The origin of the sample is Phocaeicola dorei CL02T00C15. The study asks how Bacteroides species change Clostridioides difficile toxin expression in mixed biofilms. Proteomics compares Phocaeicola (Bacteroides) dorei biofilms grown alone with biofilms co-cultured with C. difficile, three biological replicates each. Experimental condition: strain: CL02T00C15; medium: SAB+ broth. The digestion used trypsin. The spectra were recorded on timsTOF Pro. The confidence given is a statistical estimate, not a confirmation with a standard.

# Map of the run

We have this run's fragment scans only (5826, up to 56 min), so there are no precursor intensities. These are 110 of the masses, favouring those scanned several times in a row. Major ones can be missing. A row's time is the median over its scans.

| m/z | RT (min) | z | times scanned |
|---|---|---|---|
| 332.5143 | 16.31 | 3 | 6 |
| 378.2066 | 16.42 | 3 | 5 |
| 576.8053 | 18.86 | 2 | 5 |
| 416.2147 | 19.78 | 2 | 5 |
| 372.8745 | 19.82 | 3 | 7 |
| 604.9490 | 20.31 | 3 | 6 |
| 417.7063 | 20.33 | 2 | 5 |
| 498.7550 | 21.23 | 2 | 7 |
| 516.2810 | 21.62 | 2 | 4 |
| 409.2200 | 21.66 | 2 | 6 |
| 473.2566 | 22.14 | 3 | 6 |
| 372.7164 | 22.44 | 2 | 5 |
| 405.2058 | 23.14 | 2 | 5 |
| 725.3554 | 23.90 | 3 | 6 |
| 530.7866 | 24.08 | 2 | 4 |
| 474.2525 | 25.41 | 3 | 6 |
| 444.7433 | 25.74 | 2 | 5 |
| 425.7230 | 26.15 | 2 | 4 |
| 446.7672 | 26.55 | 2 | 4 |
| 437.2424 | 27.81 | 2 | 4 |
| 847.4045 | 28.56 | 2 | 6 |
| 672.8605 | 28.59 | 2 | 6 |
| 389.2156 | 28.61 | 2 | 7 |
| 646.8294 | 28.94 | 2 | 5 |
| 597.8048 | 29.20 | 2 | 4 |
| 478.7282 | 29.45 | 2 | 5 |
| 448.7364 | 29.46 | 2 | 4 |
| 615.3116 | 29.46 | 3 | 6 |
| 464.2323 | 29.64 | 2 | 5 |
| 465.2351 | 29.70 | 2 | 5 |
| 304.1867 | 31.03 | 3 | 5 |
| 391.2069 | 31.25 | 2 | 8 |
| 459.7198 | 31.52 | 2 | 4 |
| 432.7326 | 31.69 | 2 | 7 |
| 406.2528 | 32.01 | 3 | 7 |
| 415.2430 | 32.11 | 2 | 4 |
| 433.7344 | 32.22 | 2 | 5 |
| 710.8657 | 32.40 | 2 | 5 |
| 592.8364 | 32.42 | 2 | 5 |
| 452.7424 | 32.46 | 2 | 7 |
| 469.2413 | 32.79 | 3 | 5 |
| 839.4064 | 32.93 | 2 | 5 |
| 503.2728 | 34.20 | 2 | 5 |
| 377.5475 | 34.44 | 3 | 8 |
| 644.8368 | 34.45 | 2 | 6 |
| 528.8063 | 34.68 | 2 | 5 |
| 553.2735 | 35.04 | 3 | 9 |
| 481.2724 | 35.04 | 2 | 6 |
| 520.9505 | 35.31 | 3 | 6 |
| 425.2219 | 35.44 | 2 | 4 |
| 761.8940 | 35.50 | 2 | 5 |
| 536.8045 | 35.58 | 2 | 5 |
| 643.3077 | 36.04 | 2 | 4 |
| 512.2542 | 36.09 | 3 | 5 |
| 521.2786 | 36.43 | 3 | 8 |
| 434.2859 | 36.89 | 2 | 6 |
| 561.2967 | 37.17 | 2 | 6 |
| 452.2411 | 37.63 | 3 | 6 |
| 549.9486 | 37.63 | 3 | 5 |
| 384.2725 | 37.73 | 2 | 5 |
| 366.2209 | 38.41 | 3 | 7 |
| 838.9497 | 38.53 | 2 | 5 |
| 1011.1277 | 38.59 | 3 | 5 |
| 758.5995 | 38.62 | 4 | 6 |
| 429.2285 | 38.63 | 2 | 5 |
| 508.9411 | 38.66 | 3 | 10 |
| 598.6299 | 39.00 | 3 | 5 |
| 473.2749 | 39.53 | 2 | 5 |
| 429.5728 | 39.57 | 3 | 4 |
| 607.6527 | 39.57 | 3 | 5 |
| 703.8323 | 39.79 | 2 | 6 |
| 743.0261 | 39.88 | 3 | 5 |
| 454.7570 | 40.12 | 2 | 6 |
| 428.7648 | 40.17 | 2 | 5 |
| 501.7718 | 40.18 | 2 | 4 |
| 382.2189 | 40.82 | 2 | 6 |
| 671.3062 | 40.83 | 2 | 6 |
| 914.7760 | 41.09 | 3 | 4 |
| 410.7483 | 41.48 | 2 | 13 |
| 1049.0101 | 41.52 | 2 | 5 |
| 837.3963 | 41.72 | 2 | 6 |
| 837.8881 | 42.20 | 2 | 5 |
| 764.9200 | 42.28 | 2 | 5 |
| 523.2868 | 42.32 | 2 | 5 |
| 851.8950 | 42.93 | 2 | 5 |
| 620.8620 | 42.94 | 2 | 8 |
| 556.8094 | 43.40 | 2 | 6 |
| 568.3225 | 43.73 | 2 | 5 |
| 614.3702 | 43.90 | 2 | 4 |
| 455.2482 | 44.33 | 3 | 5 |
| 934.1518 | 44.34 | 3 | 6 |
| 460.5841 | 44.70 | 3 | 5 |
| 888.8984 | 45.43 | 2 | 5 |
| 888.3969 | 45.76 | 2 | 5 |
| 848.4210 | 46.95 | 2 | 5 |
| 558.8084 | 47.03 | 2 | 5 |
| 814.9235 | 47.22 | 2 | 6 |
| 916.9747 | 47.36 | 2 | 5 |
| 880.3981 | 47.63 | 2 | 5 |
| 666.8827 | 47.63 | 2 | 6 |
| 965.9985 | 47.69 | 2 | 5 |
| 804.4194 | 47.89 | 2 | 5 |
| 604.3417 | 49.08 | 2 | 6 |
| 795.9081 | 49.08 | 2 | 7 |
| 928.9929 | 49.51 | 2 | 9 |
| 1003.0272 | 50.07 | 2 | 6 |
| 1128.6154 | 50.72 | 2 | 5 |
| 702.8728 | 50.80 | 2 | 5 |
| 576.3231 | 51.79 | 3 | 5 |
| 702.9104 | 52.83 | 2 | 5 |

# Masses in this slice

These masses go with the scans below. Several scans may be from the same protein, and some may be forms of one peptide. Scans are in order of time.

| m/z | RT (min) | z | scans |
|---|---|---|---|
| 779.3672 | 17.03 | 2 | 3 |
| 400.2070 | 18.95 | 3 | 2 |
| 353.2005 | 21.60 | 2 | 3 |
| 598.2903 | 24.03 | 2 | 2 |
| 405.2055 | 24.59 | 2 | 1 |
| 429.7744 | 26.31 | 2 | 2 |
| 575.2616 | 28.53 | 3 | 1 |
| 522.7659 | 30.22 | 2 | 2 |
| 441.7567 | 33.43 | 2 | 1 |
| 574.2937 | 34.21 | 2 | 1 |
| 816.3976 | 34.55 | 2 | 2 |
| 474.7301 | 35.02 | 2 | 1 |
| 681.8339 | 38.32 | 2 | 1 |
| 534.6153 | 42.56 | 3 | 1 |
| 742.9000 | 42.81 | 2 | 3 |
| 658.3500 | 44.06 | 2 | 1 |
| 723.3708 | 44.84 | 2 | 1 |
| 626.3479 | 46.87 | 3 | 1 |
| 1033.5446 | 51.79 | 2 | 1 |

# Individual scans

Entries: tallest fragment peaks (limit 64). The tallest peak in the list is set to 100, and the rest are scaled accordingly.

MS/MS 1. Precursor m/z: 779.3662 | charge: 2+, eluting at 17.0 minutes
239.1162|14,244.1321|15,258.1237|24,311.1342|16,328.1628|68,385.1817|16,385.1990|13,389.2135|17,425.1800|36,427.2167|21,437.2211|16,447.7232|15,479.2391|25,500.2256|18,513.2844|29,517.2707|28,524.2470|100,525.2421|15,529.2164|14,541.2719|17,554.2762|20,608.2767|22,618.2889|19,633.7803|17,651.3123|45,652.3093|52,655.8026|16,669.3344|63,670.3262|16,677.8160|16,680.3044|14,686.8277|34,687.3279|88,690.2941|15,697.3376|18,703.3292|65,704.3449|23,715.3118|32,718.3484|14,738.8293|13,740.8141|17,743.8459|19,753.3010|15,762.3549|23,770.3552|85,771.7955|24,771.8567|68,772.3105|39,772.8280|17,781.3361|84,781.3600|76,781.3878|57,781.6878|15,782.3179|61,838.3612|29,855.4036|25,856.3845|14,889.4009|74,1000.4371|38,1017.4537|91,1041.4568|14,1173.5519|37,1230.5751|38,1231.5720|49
Rank 1: ANAAGGVQGEGEQQNK
Confidence: very high, 99%
Annotation:
m/z 239.1162: b3-H2O
m/z 244.1321: y2-NH3
m/z 311.1342: b4-NH3
m/z 328.1628: b4
m/z 385.1817: b5
m/z 389.2135: y3
m/z 425.1800: b6-NH3
m/z 500.2256: y9-H2O^2+
m/z 517.2707: y4
m/z 524.2470: b7-NH3
m/z 541.2719: b7
m/z 651.3123: y13^2+
m/z 652.3093: b8-NH3
m/z 669.3344: b8
m/z 677.8160: y14-H2O^2+
m/z 686.8277: y14^2+
m/z 703.3292: y6
m/z 743.8459: y15^2+
m/z 770.3552: p-H2O^2+
m/z 838.3612: b10-NH3
m/z 855.4036: b10
m/z 889.4009: y8
m/z 1000.4371: y9-NH3
m/z 1017.4537: y9
m/z 1041.4568: b12
m/z 1173.5519: y11
m/z 1230.5751: y12
m/z 1231.5720: y12 iso1

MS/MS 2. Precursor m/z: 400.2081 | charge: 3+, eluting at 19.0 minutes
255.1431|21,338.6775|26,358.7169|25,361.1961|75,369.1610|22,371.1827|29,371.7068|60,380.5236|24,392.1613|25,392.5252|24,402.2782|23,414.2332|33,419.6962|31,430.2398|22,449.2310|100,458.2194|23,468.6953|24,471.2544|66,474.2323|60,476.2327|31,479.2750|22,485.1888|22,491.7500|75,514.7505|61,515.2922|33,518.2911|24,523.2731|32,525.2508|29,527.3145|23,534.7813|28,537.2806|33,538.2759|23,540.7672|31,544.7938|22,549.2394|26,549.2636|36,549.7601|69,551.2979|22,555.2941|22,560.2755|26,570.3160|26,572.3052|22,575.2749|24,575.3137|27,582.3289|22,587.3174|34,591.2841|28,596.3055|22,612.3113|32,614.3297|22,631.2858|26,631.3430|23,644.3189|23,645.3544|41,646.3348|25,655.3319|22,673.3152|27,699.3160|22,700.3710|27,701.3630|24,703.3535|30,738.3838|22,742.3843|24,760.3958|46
Rank 1: GLMHENDVKR
Confidence: high, 90%
Annotation:
m/z 402.2782: y3
m/z 449.2310: y7^2+
m/z 514.7505: y8^2+
m/z 614.3297: y5-NH3
m/z 742.3843: y6-H2O
m/z 760.3958: y6

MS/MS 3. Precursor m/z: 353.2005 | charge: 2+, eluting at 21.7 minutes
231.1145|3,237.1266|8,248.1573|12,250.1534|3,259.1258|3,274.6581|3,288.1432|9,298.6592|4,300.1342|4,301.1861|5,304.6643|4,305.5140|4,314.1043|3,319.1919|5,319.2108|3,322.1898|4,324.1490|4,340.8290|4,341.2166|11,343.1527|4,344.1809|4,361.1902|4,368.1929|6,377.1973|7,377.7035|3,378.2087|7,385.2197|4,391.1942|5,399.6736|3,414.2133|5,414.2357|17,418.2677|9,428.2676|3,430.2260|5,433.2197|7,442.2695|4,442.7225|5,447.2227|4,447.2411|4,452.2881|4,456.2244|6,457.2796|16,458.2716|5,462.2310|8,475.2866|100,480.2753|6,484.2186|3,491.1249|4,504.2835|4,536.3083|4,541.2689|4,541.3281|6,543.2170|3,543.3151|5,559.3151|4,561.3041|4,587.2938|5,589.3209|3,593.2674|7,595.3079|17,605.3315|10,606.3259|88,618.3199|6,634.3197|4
Rank 1: VMGVATK
Confidence: very high, 98%
Annotation:
m/z 231.1145: b2
m/z 248.1573: y2
m/z 288.1432: b3
m/z 301.1861: y3-H2O
m/z 319.1919: y3
m/z 418.2677: y4
m/z 457.2796: y5-H2O
m/z 475.2866: y5
m/z 606.3259: y6

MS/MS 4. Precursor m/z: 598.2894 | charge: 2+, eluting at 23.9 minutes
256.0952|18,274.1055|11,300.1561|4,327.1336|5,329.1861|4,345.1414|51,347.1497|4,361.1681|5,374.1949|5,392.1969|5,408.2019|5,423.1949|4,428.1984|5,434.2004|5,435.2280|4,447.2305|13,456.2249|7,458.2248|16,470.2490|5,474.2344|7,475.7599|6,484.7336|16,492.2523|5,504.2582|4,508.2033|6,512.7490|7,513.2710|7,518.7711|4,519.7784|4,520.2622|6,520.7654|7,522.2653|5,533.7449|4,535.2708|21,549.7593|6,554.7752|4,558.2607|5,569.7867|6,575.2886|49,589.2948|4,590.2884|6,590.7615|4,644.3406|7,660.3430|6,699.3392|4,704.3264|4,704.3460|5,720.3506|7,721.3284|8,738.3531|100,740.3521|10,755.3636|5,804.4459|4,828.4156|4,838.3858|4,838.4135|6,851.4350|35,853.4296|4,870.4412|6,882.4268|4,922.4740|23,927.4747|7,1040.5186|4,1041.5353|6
Rank 1: DSAAIYQSQGR
Confidence: very high, 99%
Annotation:
m/z 256.0952: b3-H2O
m/z 274.1055: b3
m/z 327.1336: b4-H2O
m/z 345.1414: b4
m/z 361.1681: y6-NH3^2+
m/z 447.2305: y4
m/z 458.2248: b5
m/z 558.2607: y5-NH3
m/z 575.2886: y5
m/z 720.3506: y6-H2O
m/z 721.3284: y6-NH3
m/z 738.3531: y6
m/z 851.4350: y7
m/z 922.4740: y8

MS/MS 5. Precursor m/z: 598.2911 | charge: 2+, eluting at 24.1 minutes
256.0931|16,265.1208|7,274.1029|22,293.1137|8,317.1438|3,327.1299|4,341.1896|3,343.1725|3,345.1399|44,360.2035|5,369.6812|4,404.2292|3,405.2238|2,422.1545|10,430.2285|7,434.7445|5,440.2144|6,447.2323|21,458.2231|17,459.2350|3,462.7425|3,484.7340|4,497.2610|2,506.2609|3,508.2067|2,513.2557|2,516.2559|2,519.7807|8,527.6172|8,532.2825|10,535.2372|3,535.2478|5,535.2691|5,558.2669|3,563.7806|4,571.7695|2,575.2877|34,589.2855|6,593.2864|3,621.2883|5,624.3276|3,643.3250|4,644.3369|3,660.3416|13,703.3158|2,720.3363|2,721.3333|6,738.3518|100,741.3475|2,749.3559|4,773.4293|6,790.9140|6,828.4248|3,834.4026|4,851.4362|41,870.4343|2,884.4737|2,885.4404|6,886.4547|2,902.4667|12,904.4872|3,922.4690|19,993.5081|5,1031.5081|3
Same precursor as scan 4 and at about the same time. The peaks in common include scan 4's b3, b4, b5, y4, y5, y6, y7 and y8.
Rank 1: DSAAIYQSQGR
Confidence: very high, 99%
Annotation:
m/z 256.0931: b3-H2O
m/z 274.1029: b3
m/z 317.1438: a4
m/z 327.1299: b4-H2O
m/z 343.1725: y3-NH3
m/z 345.1399: b4
m/z 360.2035: y3
m/z 369.6812: y6^2+
m/z 430.2285: a5
m/z 440.2144: b5-H2O
m/z 447.2323: y4
m/z 458.2231: b5
m/z 497.2610: y9^2+
m/z 558.2669: y5-NH3
m/z 575.2877: y5
m/z 589.2855: p-H2O^2+
m/z 621.2883: b6
m/z 720.3363: y6-H2O
m/z 721.3333: y6-NH3
m/z 738.3518: y6
m/z 749.3559: b7
m/z 834.4026: y7-NH3
m/z 851.4362: y7
m/z 922.4690: y8
m/z 993.5081: y9

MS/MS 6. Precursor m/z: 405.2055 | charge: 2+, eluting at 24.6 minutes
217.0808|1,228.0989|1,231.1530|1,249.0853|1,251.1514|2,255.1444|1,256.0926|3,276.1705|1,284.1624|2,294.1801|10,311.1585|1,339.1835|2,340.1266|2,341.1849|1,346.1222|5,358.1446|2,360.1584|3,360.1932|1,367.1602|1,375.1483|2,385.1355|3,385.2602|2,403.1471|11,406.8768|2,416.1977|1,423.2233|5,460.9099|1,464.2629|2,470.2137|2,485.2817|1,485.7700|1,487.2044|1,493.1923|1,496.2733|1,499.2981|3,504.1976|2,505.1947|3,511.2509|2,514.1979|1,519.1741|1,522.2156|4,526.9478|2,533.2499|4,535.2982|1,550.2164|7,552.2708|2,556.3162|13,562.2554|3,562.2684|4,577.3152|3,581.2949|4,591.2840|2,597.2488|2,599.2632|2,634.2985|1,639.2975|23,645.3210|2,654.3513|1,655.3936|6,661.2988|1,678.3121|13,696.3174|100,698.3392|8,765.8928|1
Rank 1: IGSEEFK
Confidence: very high, 99%
Annotation:
m/z 217.0808: int(SE)
m/z 276.1705: y2-H2O
m/z 294.1801: y2
m/z 346.1222: int(SEE)
m/z 403.1471: int(GSEE)
m/z 423.2233: y3
m/z 493.1923: int(SEEF)
m/z 552.2708: y4
m/z 639.2975: y5
m/z 678.3121: y6-H2O
m/z 696.3174: y6

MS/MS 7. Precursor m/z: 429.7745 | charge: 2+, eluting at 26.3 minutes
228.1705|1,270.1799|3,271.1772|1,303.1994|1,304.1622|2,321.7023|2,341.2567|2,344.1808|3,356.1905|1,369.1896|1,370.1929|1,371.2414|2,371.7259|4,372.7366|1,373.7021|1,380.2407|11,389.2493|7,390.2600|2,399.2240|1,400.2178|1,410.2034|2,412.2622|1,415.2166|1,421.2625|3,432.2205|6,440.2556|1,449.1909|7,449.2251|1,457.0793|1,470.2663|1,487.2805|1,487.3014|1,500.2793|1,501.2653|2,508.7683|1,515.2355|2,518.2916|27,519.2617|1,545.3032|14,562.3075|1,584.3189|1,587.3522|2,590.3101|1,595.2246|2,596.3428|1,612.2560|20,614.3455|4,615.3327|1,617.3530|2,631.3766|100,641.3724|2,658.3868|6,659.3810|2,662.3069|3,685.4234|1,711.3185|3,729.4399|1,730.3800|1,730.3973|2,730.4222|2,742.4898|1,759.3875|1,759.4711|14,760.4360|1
Rank 1: VKLETLR
Confidence: high, 90%
Annotation:
m/z 228.1705: b2
m/z 271.1772: y2-NH3
m/z 341.2567: b3
m/z 344.1808: int(LET)
m/z 371.2414: y3-H2O
m/z 371.7259: y6-NH3^2+
m/z 380.2407: y6^2+
m/z 389.2493: y3
m/z 421.2625: p-NH3^2+
m/z 500.2793: y4-H2O
m/z 501.2653: y4-NH3
m/z 518.2916: y4
m/z 614.3455: y5-NH3
m/z 631.3766: y5
m/z 759.4711: y6

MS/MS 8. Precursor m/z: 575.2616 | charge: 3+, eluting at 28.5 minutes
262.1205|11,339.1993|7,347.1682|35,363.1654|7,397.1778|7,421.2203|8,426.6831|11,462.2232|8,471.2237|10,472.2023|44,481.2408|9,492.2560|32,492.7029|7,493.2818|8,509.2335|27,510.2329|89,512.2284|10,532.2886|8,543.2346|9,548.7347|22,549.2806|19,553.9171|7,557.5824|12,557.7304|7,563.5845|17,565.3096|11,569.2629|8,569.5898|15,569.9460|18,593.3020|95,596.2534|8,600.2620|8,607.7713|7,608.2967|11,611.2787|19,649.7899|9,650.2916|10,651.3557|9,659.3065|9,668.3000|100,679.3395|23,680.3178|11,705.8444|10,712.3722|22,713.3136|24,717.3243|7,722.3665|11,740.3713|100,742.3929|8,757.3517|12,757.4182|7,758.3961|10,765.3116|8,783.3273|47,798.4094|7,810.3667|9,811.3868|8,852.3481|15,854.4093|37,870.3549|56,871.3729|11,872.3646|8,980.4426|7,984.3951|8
Rank 1: RTYATFNSDGTYN[Deamidated]GR
Confidence: high, 90%
Annotation:
m/z 262.1205: int(FN)
m/z 347.1682: y3
m/z 363.1654: int(TFN)
m/z 421.2203: b3
m/z 426.6831: y8-H2O^2+
m/z 462.2232: b8-H2O^2+
m/z 471.2237: b8^2+
m/z 492.2560: b4
m/z 492.7029: y9^2+
m/z 510.2329: y4
m/z 548.7347: b10-NH3^2+
m/z 557.7304: y10-NH3^2+
m/z 565.3096: a5
m/z 569.2629: p-H2O^3+
m/z 569.5898: p-NH3^3+
m/z 593.3020: b5
m/z 607.7713: b11^2+
m/z 611.2787: y5
m/z 650.2916: y6-H2O
m/z 668.3000: y6
m/z 712.3722: a6
m/z 722.3665: b6-H2O
m/z 740.3713: b6
m/z 765.3116: y7-H2O
m/z 783.3273: y7
m/z 852.3481: y8-H2O
m/z 854.4093: b7
m/z 870.3549: y8
m/z 984.3951: y9

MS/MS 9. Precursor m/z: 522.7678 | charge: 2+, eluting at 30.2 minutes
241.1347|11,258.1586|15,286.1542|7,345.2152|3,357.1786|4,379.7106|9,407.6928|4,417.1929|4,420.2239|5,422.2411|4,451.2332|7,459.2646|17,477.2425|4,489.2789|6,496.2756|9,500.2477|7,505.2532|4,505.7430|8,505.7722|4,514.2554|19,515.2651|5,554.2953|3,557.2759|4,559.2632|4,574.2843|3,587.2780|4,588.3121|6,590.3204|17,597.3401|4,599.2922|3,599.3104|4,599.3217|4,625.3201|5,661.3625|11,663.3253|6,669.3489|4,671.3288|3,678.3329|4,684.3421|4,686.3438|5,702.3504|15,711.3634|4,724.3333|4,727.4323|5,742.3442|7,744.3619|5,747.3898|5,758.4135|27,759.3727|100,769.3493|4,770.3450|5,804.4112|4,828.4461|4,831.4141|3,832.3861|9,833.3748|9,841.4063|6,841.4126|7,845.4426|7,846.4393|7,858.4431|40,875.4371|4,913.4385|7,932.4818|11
Rank 1: WVGNEGGLGR
Confidence: very high, 99%
Annotation:
m/z 258.1586: a2
m/z 286.1542: b2
m/z 357.1786: int(EGGL)
m/z 459.2646: y5
m/z 514.2554: p-NH3^2+
m/z 588.3121: y6
m/z 684.3421: y7-H2O
m/z 702.3504: y7
m/z 742.3442: y8-NH3
m/z 759.3727: y8
m/z 841.4126: y9-NH3
m/z 858.4431: y9

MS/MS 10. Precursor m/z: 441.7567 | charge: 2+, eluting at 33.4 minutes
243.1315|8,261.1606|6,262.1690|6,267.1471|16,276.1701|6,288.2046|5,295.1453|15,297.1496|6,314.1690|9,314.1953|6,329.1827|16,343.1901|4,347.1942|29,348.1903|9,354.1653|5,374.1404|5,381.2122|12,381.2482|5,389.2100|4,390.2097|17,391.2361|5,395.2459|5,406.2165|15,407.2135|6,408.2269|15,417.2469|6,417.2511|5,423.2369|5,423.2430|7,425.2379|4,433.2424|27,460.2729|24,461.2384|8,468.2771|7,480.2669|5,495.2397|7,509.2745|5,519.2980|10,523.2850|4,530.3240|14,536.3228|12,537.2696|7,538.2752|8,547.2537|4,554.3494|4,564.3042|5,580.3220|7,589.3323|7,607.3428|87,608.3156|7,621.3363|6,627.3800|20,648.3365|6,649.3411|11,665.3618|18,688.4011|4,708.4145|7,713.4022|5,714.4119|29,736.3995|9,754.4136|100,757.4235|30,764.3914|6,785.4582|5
Rank 1: KFFLEAK
Confidence: very high, 99%
Annotation:
m/z 243.1315: int(LE)
m/z 261.1606: int(FL)
m/z 267.1471: int(FF-CO)
m/z 276.1701: b2
m/z 295.1453: int(FF)
m/z 314.1690: int(LEA)
m/z 329.1827: y3-H2O
m/z 347.1942: y3
m/z 395.2459: a3
m/z 406.2165: b3-NH3
m/z 408.2269: int(FFL)
m/z 423.2369: b3
m/z 433.2424: p-NH3^2+
m/z 460.2729: y4
m/z 461.2384: int(FLEA)
m/z 519.2980: b4-NH3
m/z 536.3228: b4
m/z 537.2696: int(FFLE)
m/z 589.3323: y5-H2O
m/z 607.3428: y5
m/z 648.3365: b5-NH3
m/z 665.3618: b5
m/z 736.3995: b6
m/z 754.4136: y6

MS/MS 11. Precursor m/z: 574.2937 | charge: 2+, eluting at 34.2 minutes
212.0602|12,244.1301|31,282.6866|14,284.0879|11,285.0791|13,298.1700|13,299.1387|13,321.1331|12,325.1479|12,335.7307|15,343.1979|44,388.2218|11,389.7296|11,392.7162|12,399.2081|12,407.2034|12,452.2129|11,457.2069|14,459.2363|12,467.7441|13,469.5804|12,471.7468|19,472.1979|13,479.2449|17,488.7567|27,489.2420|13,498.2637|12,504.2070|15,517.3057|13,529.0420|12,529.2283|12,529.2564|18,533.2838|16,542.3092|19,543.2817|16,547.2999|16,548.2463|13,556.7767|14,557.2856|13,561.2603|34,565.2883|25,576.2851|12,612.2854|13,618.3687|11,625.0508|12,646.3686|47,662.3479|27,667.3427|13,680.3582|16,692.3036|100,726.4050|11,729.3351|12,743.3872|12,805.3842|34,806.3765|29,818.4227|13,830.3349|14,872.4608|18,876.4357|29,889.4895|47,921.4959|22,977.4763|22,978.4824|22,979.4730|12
Rank 1: AVTAIMGDDVR
Confidence: very high, 99%
Annotation:
m/z 343.1979: b4
m/z 489.2420: y9^2+
m/z 561.2603: y5
m/z 565.2883: p-H2O^2+
m/z 692.3036: y6
m/z 805.3842: y7
m/z 876.4357: y8
m/z 977.4763: y9
m/z 978.4824: y9 iso1

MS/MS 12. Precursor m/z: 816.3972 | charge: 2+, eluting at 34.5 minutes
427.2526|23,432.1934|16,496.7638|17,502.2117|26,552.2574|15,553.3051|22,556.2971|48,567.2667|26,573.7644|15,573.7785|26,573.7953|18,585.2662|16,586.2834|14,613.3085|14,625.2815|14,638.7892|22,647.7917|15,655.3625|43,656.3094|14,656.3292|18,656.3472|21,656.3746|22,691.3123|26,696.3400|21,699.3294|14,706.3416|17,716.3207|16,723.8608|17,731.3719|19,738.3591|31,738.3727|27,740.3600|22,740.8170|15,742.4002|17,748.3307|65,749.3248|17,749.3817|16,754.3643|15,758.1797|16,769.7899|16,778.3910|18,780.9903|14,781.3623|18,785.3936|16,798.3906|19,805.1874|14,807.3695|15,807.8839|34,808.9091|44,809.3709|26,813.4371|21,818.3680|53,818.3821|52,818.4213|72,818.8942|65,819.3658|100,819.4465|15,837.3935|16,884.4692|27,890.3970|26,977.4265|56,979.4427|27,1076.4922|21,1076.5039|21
Rank 1: EIIAEVSAAGPQDM[Oxidation]GK
Confidence: very high, 98%
Annotation:
m/z 427.2526: b4
m/z 556.2971: b5
m/z 638.7892: y13^2+
m/z 655.3625: b6
m/z 691.3123: y6
m/z 742.4002: b7
m/z 748.3307: y7
m/z 807.8839: p-NH3^2+
m/z 813.4371: b8
m/z 819.3658: y8
m/z 884.4692: b9
m/z 890.3970: y9
m/z 977.4265: y10
m/z 1076.5039: y11

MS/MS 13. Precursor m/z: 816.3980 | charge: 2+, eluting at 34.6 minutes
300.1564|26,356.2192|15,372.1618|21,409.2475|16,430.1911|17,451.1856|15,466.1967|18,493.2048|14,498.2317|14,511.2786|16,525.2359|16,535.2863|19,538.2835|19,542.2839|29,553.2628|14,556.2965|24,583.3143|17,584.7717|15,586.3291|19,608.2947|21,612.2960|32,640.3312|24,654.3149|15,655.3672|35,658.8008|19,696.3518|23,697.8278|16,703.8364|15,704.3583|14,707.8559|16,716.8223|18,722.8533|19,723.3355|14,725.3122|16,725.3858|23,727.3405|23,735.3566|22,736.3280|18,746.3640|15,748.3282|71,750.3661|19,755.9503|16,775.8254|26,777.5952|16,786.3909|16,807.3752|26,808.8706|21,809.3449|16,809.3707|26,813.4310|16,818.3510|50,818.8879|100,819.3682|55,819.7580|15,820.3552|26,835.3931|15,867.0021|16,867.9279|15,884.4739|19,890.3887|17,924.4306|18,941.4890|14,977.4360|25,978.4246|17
The same precursor as scan 12 and at about the same time. Recurring here: scan 12's b5, b6, b8, b9, y7, y8 and y10.
Rank 1: EIIAEVSAAGPQDM[Oxidation]GK
Confidence: very high, 99%
Annotation:
m/z 300.1564: int(AEV)
m/z 356.2192: b3
m/z 409.2475: b4-H2O
m/z 466.1967: y4
m/z 538.2835: b5-H2O
m/z 556.2965: b5
m/z 655.3672: b6
m/z 748.3282: y7
m/z 813.4310: b8
m/z 819.3682: y8
m/z 884.4739: b9
m/z 941.4890: b10
m/z 977.4360: y10

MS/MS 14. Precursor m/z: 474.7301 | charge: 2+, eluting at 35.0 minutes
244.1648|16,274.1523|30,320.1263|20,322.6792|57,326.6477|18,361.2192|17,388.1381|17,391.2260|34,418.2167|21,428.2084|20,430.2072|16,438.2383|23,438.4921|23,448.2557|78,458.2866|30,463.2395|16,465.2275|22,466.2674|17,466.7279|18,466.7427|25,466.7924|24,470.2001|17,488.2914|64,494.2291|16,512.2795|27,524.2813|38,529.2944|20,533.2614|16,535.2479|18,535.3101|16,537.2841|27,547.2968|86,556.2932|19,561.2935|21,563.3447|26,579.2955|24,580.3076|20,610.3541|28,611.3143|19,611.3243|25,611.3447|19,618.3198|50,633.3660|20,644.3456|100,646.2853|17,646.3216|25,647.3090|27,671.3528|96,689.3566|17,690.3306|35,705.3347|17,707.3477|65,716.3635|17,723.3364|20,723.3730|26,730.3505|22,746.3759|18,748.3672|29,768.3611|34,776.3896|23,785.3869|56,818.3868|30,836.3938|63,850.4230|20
Rank 1: YNFYVSR
Confidence: high, 85%
Annotation:
m/z 361.2192: y3
m/z 524.2813: y4
m/z 671.3528: y5
m/z 768.3611: y6-NH3
m/z 785.3869: y6

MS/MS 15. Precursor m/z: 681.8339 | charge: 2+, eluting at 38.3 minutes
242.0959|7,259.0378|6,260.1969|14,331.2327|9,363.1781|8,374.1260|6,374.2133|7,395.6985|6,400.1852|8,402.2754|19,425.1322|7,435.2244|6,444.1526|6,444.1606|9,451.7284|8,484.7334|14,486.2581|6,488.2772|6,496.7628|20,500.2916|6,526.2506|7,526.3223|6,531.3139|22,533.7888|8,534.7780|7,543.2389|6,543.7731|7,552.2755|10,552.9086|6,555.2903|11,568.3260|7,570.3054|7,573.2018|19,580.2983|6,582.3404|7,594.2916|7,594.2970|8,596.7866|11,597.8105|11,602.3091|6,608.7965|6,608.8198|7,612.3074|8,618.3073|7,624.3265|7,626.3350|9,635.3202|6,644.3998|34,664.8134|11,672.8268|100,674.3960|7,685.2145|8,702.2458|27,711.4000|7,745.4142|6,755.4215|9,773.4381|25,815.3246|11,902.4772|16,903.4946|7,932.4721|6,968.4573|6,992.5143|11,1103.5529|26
Rank 1: QMSNEELEAALK
Confidence: very high, 99%
Annotation:
m/z 242.0959: b2-H2O
m/z 260.1969: y2
m/z 331.2327: y3
m/z 402.2754: y4
m/z 444.1526: b4-NH3
m/z 531.3139: y5
m/z 543.7731: y10-NH3^2+
m/z 552.2755: y10^2+
m/z 573.2018: b5-NH3
m/z 608.7965: y11-H2O^2+
m/z 644.3998: y6
m/z 672.8268: p-H2O^2+
m/z 702.2458: b6-NH3
m/z 755.4215: y7-H2O
m/z 773.4381: y7
m/z 815.3246: b7-NH3
m/z 902.4772: y8
m/z 1103.5529: y10

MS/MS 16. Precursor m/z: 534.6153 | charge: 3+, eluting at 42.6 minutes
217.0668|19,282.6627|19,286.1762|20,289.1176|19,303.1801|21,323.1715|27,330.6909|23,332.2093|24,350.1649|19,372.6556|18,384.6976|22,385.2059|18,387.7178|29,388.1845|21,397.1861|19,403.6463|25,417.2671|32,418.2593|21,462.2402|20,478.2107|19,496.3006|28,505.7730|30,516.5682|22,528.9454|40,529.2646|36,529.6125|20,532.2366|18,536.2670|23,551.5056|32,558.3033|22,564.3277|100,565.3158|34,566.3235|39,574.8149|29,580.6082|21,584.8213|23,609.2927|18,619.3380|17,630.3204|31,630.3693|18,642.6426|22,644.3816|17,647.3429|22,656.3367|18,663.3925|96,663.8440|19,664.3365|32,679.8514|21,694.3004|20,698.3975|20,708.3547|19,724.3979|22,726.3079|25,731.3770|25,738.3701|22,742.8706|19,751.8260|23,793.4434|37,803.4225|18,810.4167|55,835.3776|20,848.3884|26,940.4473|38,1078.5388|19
Rank 1: KFEELYEVFNKR
Confidence: high, 90%
Annotation:
m/z 282.6627: y4^2+
m/z 387.7178: y6-H2O^2+
m/z 388.1845: b3-NH3
m/z 397.1861: b6-NH3^2+
m/z 528.9454: p-NH3^3+
m/z 564.3277: y4
m/z 630.3204: b5-NH3
m/z 647.3429: b5
m/z 663.3925: y5
m/z 663.8440: y10^2+
m/z 810.4167: b6

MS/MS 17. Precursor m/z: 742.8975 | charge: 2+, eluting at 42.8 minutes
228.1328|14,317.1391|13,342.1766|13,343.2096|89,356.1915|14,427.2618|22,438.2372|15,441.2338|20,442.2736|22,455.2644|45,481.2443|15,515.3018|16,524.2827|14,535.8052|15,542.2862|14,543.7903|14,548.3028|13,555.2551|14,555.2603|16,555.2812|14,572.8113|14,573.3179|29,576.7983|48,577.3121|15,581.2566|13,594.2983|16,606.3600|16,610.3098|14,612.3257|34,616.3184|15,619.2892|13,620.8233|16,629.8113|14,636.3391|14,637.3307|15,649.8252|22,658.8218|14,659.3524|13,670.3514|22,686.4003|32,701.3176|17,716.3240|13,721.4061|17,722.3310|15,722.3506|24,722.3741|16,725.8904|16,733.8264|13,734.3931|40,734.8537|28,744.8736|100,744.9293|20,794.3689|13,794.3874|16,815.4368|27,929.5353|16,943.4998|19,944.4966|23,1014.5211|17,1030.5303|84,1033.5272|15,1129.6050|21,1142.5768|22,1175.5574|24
Rank 1: GLGQVSGAELMVPAR
Confidence: very high, 99%
Annotation:
m/z 228.1328: b3
m/z 343.2096: y3
m/z 356.1915: b4
m/z 427.2618: a5
m/z 438.2372: b5-NH3
m/z 442.2736: y4
m/z 455.2644: b5
m/z 524.2827: b6-H2O
m/z 542.2862: b6
m/z 573.3179: y5
m/z 620.8233: y12-NH3^2+
m/z 670.3514: b8
m/z 686.4003: y6
m/z 734.3931: p-NH3^2+
m/z 815.4368: y7
m/z 943.4998: y9
m/z 1030.5303: y10
m/z 1129.6050: y11
m/z 1142.5768: b12

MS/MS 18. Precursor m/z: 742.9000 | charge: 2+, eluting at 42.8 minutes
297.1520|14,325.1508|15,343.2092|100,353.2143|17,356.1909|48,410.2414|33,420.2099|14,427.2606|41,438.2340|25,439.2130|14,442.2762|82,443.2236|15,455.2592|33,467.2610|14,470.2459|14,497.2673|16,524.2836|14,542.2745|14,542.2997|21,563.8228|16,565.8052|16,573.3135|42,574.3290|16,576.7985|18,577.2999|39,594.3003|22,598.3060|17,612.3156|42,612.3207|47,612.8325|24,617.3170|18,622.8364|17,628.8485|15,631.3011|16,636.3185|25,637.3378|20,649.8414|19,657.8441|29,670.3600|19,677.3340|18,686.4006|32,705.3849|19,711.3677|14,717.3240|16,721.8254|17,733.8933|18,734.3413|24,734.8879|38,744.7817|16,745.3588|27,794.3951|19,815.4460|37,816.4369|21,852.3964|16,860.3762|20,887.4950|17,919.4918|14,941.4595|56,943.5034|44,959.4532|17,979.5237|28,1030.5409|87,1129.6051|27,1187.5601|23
The same precursor as scan 17 and at about the same time. Shared peaks include scan 17's y3, y4, y5, y6, y7, y9, y10 and y11.
Rank 1: GLGQVSGAELMVPAR
Confidence: very high, 99%
Annotation:
m/z 343.2092: y3
m/z 356.1909: b4
m/z 438.2340: b5-NH3
m/z 442.2762: y4
m/z 455.2592: b5
m/z 524.2836: b6-H2O
m/z 542.2997: b6
m/z 573.3135: y5
m/z 657.8441: y13^2+
m/z 670.3600: b8
m/z 686.4006: y6
m/z 705.3849: y14-H2O^2+
m/z 733.8933: p-H2O^2+
m/z 815.4460: y7
m/z 943.5034: y9
m/z 1030.5409: y10
m/z 1129.6051: y11

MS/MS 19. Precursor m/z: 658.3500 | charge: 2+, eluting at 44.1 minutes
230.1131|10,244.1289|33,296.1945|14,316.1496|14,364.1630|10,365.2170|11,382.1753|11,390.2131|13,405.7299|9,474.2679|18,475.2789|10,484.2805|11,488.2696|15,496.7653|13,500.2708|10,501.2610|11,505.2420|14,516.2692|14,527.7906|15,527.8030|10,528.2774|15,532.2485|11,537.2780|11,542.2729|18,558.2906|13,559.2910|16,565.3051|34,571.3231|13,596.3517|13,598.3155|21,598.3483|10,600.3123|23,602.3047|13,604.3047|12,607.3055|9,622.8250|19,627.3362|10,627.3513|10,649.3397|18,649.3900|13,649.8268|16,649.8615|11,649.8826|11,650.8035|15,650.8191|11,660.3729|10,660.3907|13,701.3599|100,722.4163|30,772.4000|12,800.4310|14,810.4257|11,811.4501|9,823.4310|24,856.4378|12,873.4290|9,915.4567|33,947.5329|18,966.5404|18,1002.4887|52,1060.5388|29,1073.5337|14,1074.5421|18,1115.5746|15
Rank 1: VTLSDVPVDGWK
Confidence: very high, 99%
Annotation:
m/z 296.1945: b3-H2O
m/z 316.1496: int(LSD)
m/z 390.2131: y3
m/z 488.2696: a5
m/z 505.2420: y4
m/z 516.2692: b5
m/z 558.2906: y10^2+
m/z 604.3047: y5
m/z 649.3397: p-H2O^2+
m/z 649.8268: p-NH3^2+
m/z 701.3599: y6
m/z 800.4310: y7
m/z 811.4501: b8
m/z 915.4567: y8
m/z 1002.4887: y9
m/z 1115.5746: y10

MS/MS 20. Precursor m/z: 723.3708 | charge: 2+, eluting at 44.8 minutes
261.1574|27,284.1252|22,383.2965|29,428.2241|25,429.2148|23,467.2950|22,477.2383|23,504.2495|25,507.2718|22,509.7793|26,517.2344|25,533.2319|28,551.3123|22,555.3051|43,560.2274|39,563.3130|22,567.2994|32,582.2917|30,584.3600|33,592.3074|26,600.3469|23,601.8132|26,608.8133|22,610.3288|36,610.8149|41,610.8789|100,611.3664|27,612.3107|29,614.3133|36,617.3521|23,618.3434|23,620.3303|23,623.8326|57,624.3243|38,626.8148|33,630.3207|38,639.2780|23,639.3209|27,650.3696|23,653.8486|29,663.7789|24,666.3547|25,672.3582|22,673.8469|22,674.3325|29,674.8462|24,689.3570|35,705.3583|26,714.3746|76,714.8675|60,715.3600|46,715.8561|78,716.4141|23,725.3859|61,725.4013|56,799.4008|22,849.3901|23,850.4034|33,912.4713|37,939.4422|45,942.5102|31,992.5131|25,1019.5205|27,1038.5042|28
Rank 1: KFEELYEVFNK
Confidence: very high, 99%
Annotation:
m/z 261.1574: y2
m/z 517.2344: b4-NH3
m/z 630.3207: b5-NH3
m/z 714.3746: p-H2O^2+
m/z 714.8675: p-NH3^2+
m/z 799.4008: y6
m/z 912.4713: y7
m/z 939.4422: b7
m/z 1038.5042: b8

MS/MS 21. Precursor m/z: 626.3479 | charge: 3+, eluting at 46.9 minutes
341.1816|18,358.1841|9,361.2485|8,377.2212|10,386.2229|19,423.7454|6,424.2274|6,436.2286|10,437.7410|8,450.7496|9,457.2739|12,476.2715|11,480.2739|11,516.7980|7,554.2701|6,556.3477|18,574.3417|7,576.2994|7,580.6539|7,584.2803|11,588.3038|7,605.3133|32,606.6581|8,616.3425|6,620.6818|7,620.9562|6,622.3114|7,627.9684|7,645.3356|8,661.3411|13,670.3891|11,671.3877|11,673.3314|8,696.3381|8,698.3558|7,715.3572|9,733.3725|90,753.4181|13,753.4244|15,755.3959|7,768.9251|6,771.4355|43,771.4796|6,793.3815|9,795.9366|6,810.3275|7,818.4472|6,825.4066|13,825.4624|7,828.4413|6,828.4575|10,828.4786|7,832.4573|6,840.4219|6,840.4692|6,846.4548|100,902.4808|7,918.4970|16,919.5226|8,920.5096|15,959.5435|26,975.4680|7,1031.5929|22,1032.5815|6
Rank 1: KNTLVNTFLIQEDITK
Confidence: very high, 99%
Annotation:
m/z 358.1841: y6-H2O^2+
m/z 361.2485: y3
m/z 377.2212: b7-H2O^2+
m/z 386.2229: b7^2+
m/z 450.7496: b8-H2O^2+
m/z 457.2739: b4
m/z 476.2715: y4
m/z 480.2739: y8^2+
m/z 556.3477: b5
m/z 605.3133: y5
m/z 620.6818: p-NH3^3+
m/z 661.3411: y11^2+
m/z 670.3891: b6
m/z 715.3572: y6-H2O
m/z 733.3725: y6
m/z 753.4244: b7-H2O
m/z 771.4355: b7
m/z 828.4413: y7-H2O
m/z 846.4548: y7
m/z 918.4970: b8
m/z 959.5435: y8
m/z 1031.5929: b9

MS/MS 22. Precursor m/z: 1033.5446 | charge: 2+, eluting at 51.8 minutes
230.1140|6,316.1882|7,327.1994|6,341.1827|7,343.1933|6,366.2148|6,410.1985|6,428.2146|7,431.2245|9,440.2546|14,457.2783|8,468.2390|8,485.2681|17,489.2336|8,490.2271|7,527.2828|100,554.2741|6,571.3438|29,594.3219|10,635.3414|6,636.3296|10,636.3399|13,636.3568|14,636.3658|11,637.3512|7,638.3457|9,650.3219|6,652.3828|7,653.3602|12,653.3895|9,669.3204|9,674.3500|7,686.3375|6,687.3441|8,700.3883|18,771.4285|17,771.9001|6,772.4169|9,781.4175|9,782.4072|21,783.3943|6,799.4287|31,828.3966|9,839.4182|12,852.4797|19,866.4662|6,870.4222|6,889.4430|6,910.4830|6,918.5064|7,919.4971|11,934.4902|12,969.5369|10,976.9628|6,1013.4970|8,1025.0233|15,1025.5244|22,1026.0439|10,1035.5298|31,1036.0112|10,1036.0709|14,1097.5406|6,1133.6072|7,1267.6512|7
Rank 1: GTVNISNIGLYYAEPLVDK
Confidence: high, 90%
Annotation:
m/z 327.1994: int(VNI)
m/z 343.1933: y3-H2O
m/z 457.2783: a5
m/z 468.2390: b5-NH3
m/z 485.2681: b5
m/z 571.3438: y5
m/z 669.3204: b7-NH3
m/z 686.3375: b7
m/z 700.3883: y6
m/z 771.4285: y7
m/z 781.4175: b8-H2O
m/z 782.4072: b8-NH3
m/z 799.4287: b8
m/z 839.4182: b9-NH3
m/z 934.4902: y8
m/z 969.5369: b10
m/z 1025.0233: p-NH3^2+
m/z 1025.5244: p-NH3^2+ iso1
m/z 1097.5406: y9
m/z 1267.6512: y11

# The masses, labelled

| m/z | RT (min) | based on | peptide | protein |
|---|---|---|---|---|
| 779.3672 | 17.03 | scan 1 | ANAAGGVQGEGEQQNK | DUF2723 domain-containing protein (A0A5M5ZVV9) |
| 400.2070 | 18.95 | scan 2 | GLMHENDVKR | alpha-L-fucosidase (A0AA95KNX1) |
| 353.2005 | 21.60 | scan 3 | VMGVATK | GatB/YqeY domain-containing protein (A0AAE4LUK1) |
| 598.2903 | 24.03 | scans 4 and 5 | DSAAIYQSQGR | GatB/YqeY domain-containing protein (A0AAE4LUK1) |
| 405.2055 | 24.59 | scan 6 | IGSEEFK | Lipocalin family protein (A0AB35CBA8) |
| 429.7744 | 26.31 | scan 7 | VKLETLR | GatB/YqeY domain-containing protein (A0AAE4LUK1) |
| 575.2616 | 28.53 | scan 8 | RTYATFNSDGTYN[Deamidated]GR | Lipocalin family protein (A0AB35CBA8) |
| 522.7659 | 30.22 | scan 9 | WVGNEGGLGR | alpha-L-fucosidase (A0AA95KNX1) |
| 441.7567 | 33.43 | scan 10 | KFFLEAK | GatB/YqeY domain-containing protein (A0AAE4LUK1) |
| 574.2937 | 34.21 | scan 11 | AVTAIMGDDVR | alpha-L-fucosidase (A0AA95KNX1) |
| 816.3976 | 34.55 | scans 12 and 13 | EIIAEVSAAGPQDM[Oxidation]GK | GatB/YqeY domain-containing protein (A0AAE4LUK1) |
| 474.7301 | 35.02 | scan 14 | YNFYVSR | alpha-L-fucosidase (A0AA95KNX1) |
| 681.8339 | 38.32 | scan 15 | QMSNEELEAALK | GatB/YqeY domain-containing protein (A0AAE4LUK1) |
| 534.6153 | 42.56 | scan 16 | KFEELYEVFNKR | DUF2723 domain-containing protein (A0A5M5ZVV9) |
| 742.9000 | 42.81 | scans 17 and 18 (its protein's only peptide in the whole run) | GLGQVSGAELMVPAR | pulA (rests on one peptide) |
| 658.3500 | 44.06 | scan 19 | VTLSDVPVDGWK | alpha-L-fucosidase (A0AA95KNX1) |
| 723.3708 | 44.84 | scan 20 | KFEELYEVFNK | DUF2723 domain-containing protein (A0A5M5ZVV9) |
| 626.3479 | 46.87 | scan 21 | KNTLVNTFLIQEDITK | alpha-L-fucosidase (A0AA95KNX1) |
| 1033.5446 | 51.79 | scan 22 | GTVNISNIGLYYAEPLVDK | alpha-L-fucosidase (A0AA95KNX1) |

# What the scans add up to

- Scans 1, 16 and 20: 3 peptides of DUF2723 domain-containing protein (F2Y61_07805, A0A5M5ZVV9). These scans cover residues 1090-1105 and 1115-1126 of its 1134 residues.
- Scans 2, 9, 11, 14, 19, 21 and 22: 7 peptides of alpha-L-fucosidase (QNN11_22620, A0AA95KNX1). These scans cover residues 230-250, 350-359, 397-412, 463-481, 485-496 and 552-558 of its 619 residues.
- Scans 3, 4, 5, 7, 10, 12, 13 and 15: 6 peptides of GatB/YqeY domain-containing protein (RVH45_10390, A0AAE4LUK1). These scans cover residues 21-27, 31-37, 64-74 and 95-129 of its 149 residues.
- Scans 6 and 8: 2 peptides of Lipocalin family protein (KSU80_16880, A0AB35CBA8). These scans cover residues 52-66 and 111-117 of its 123 residues.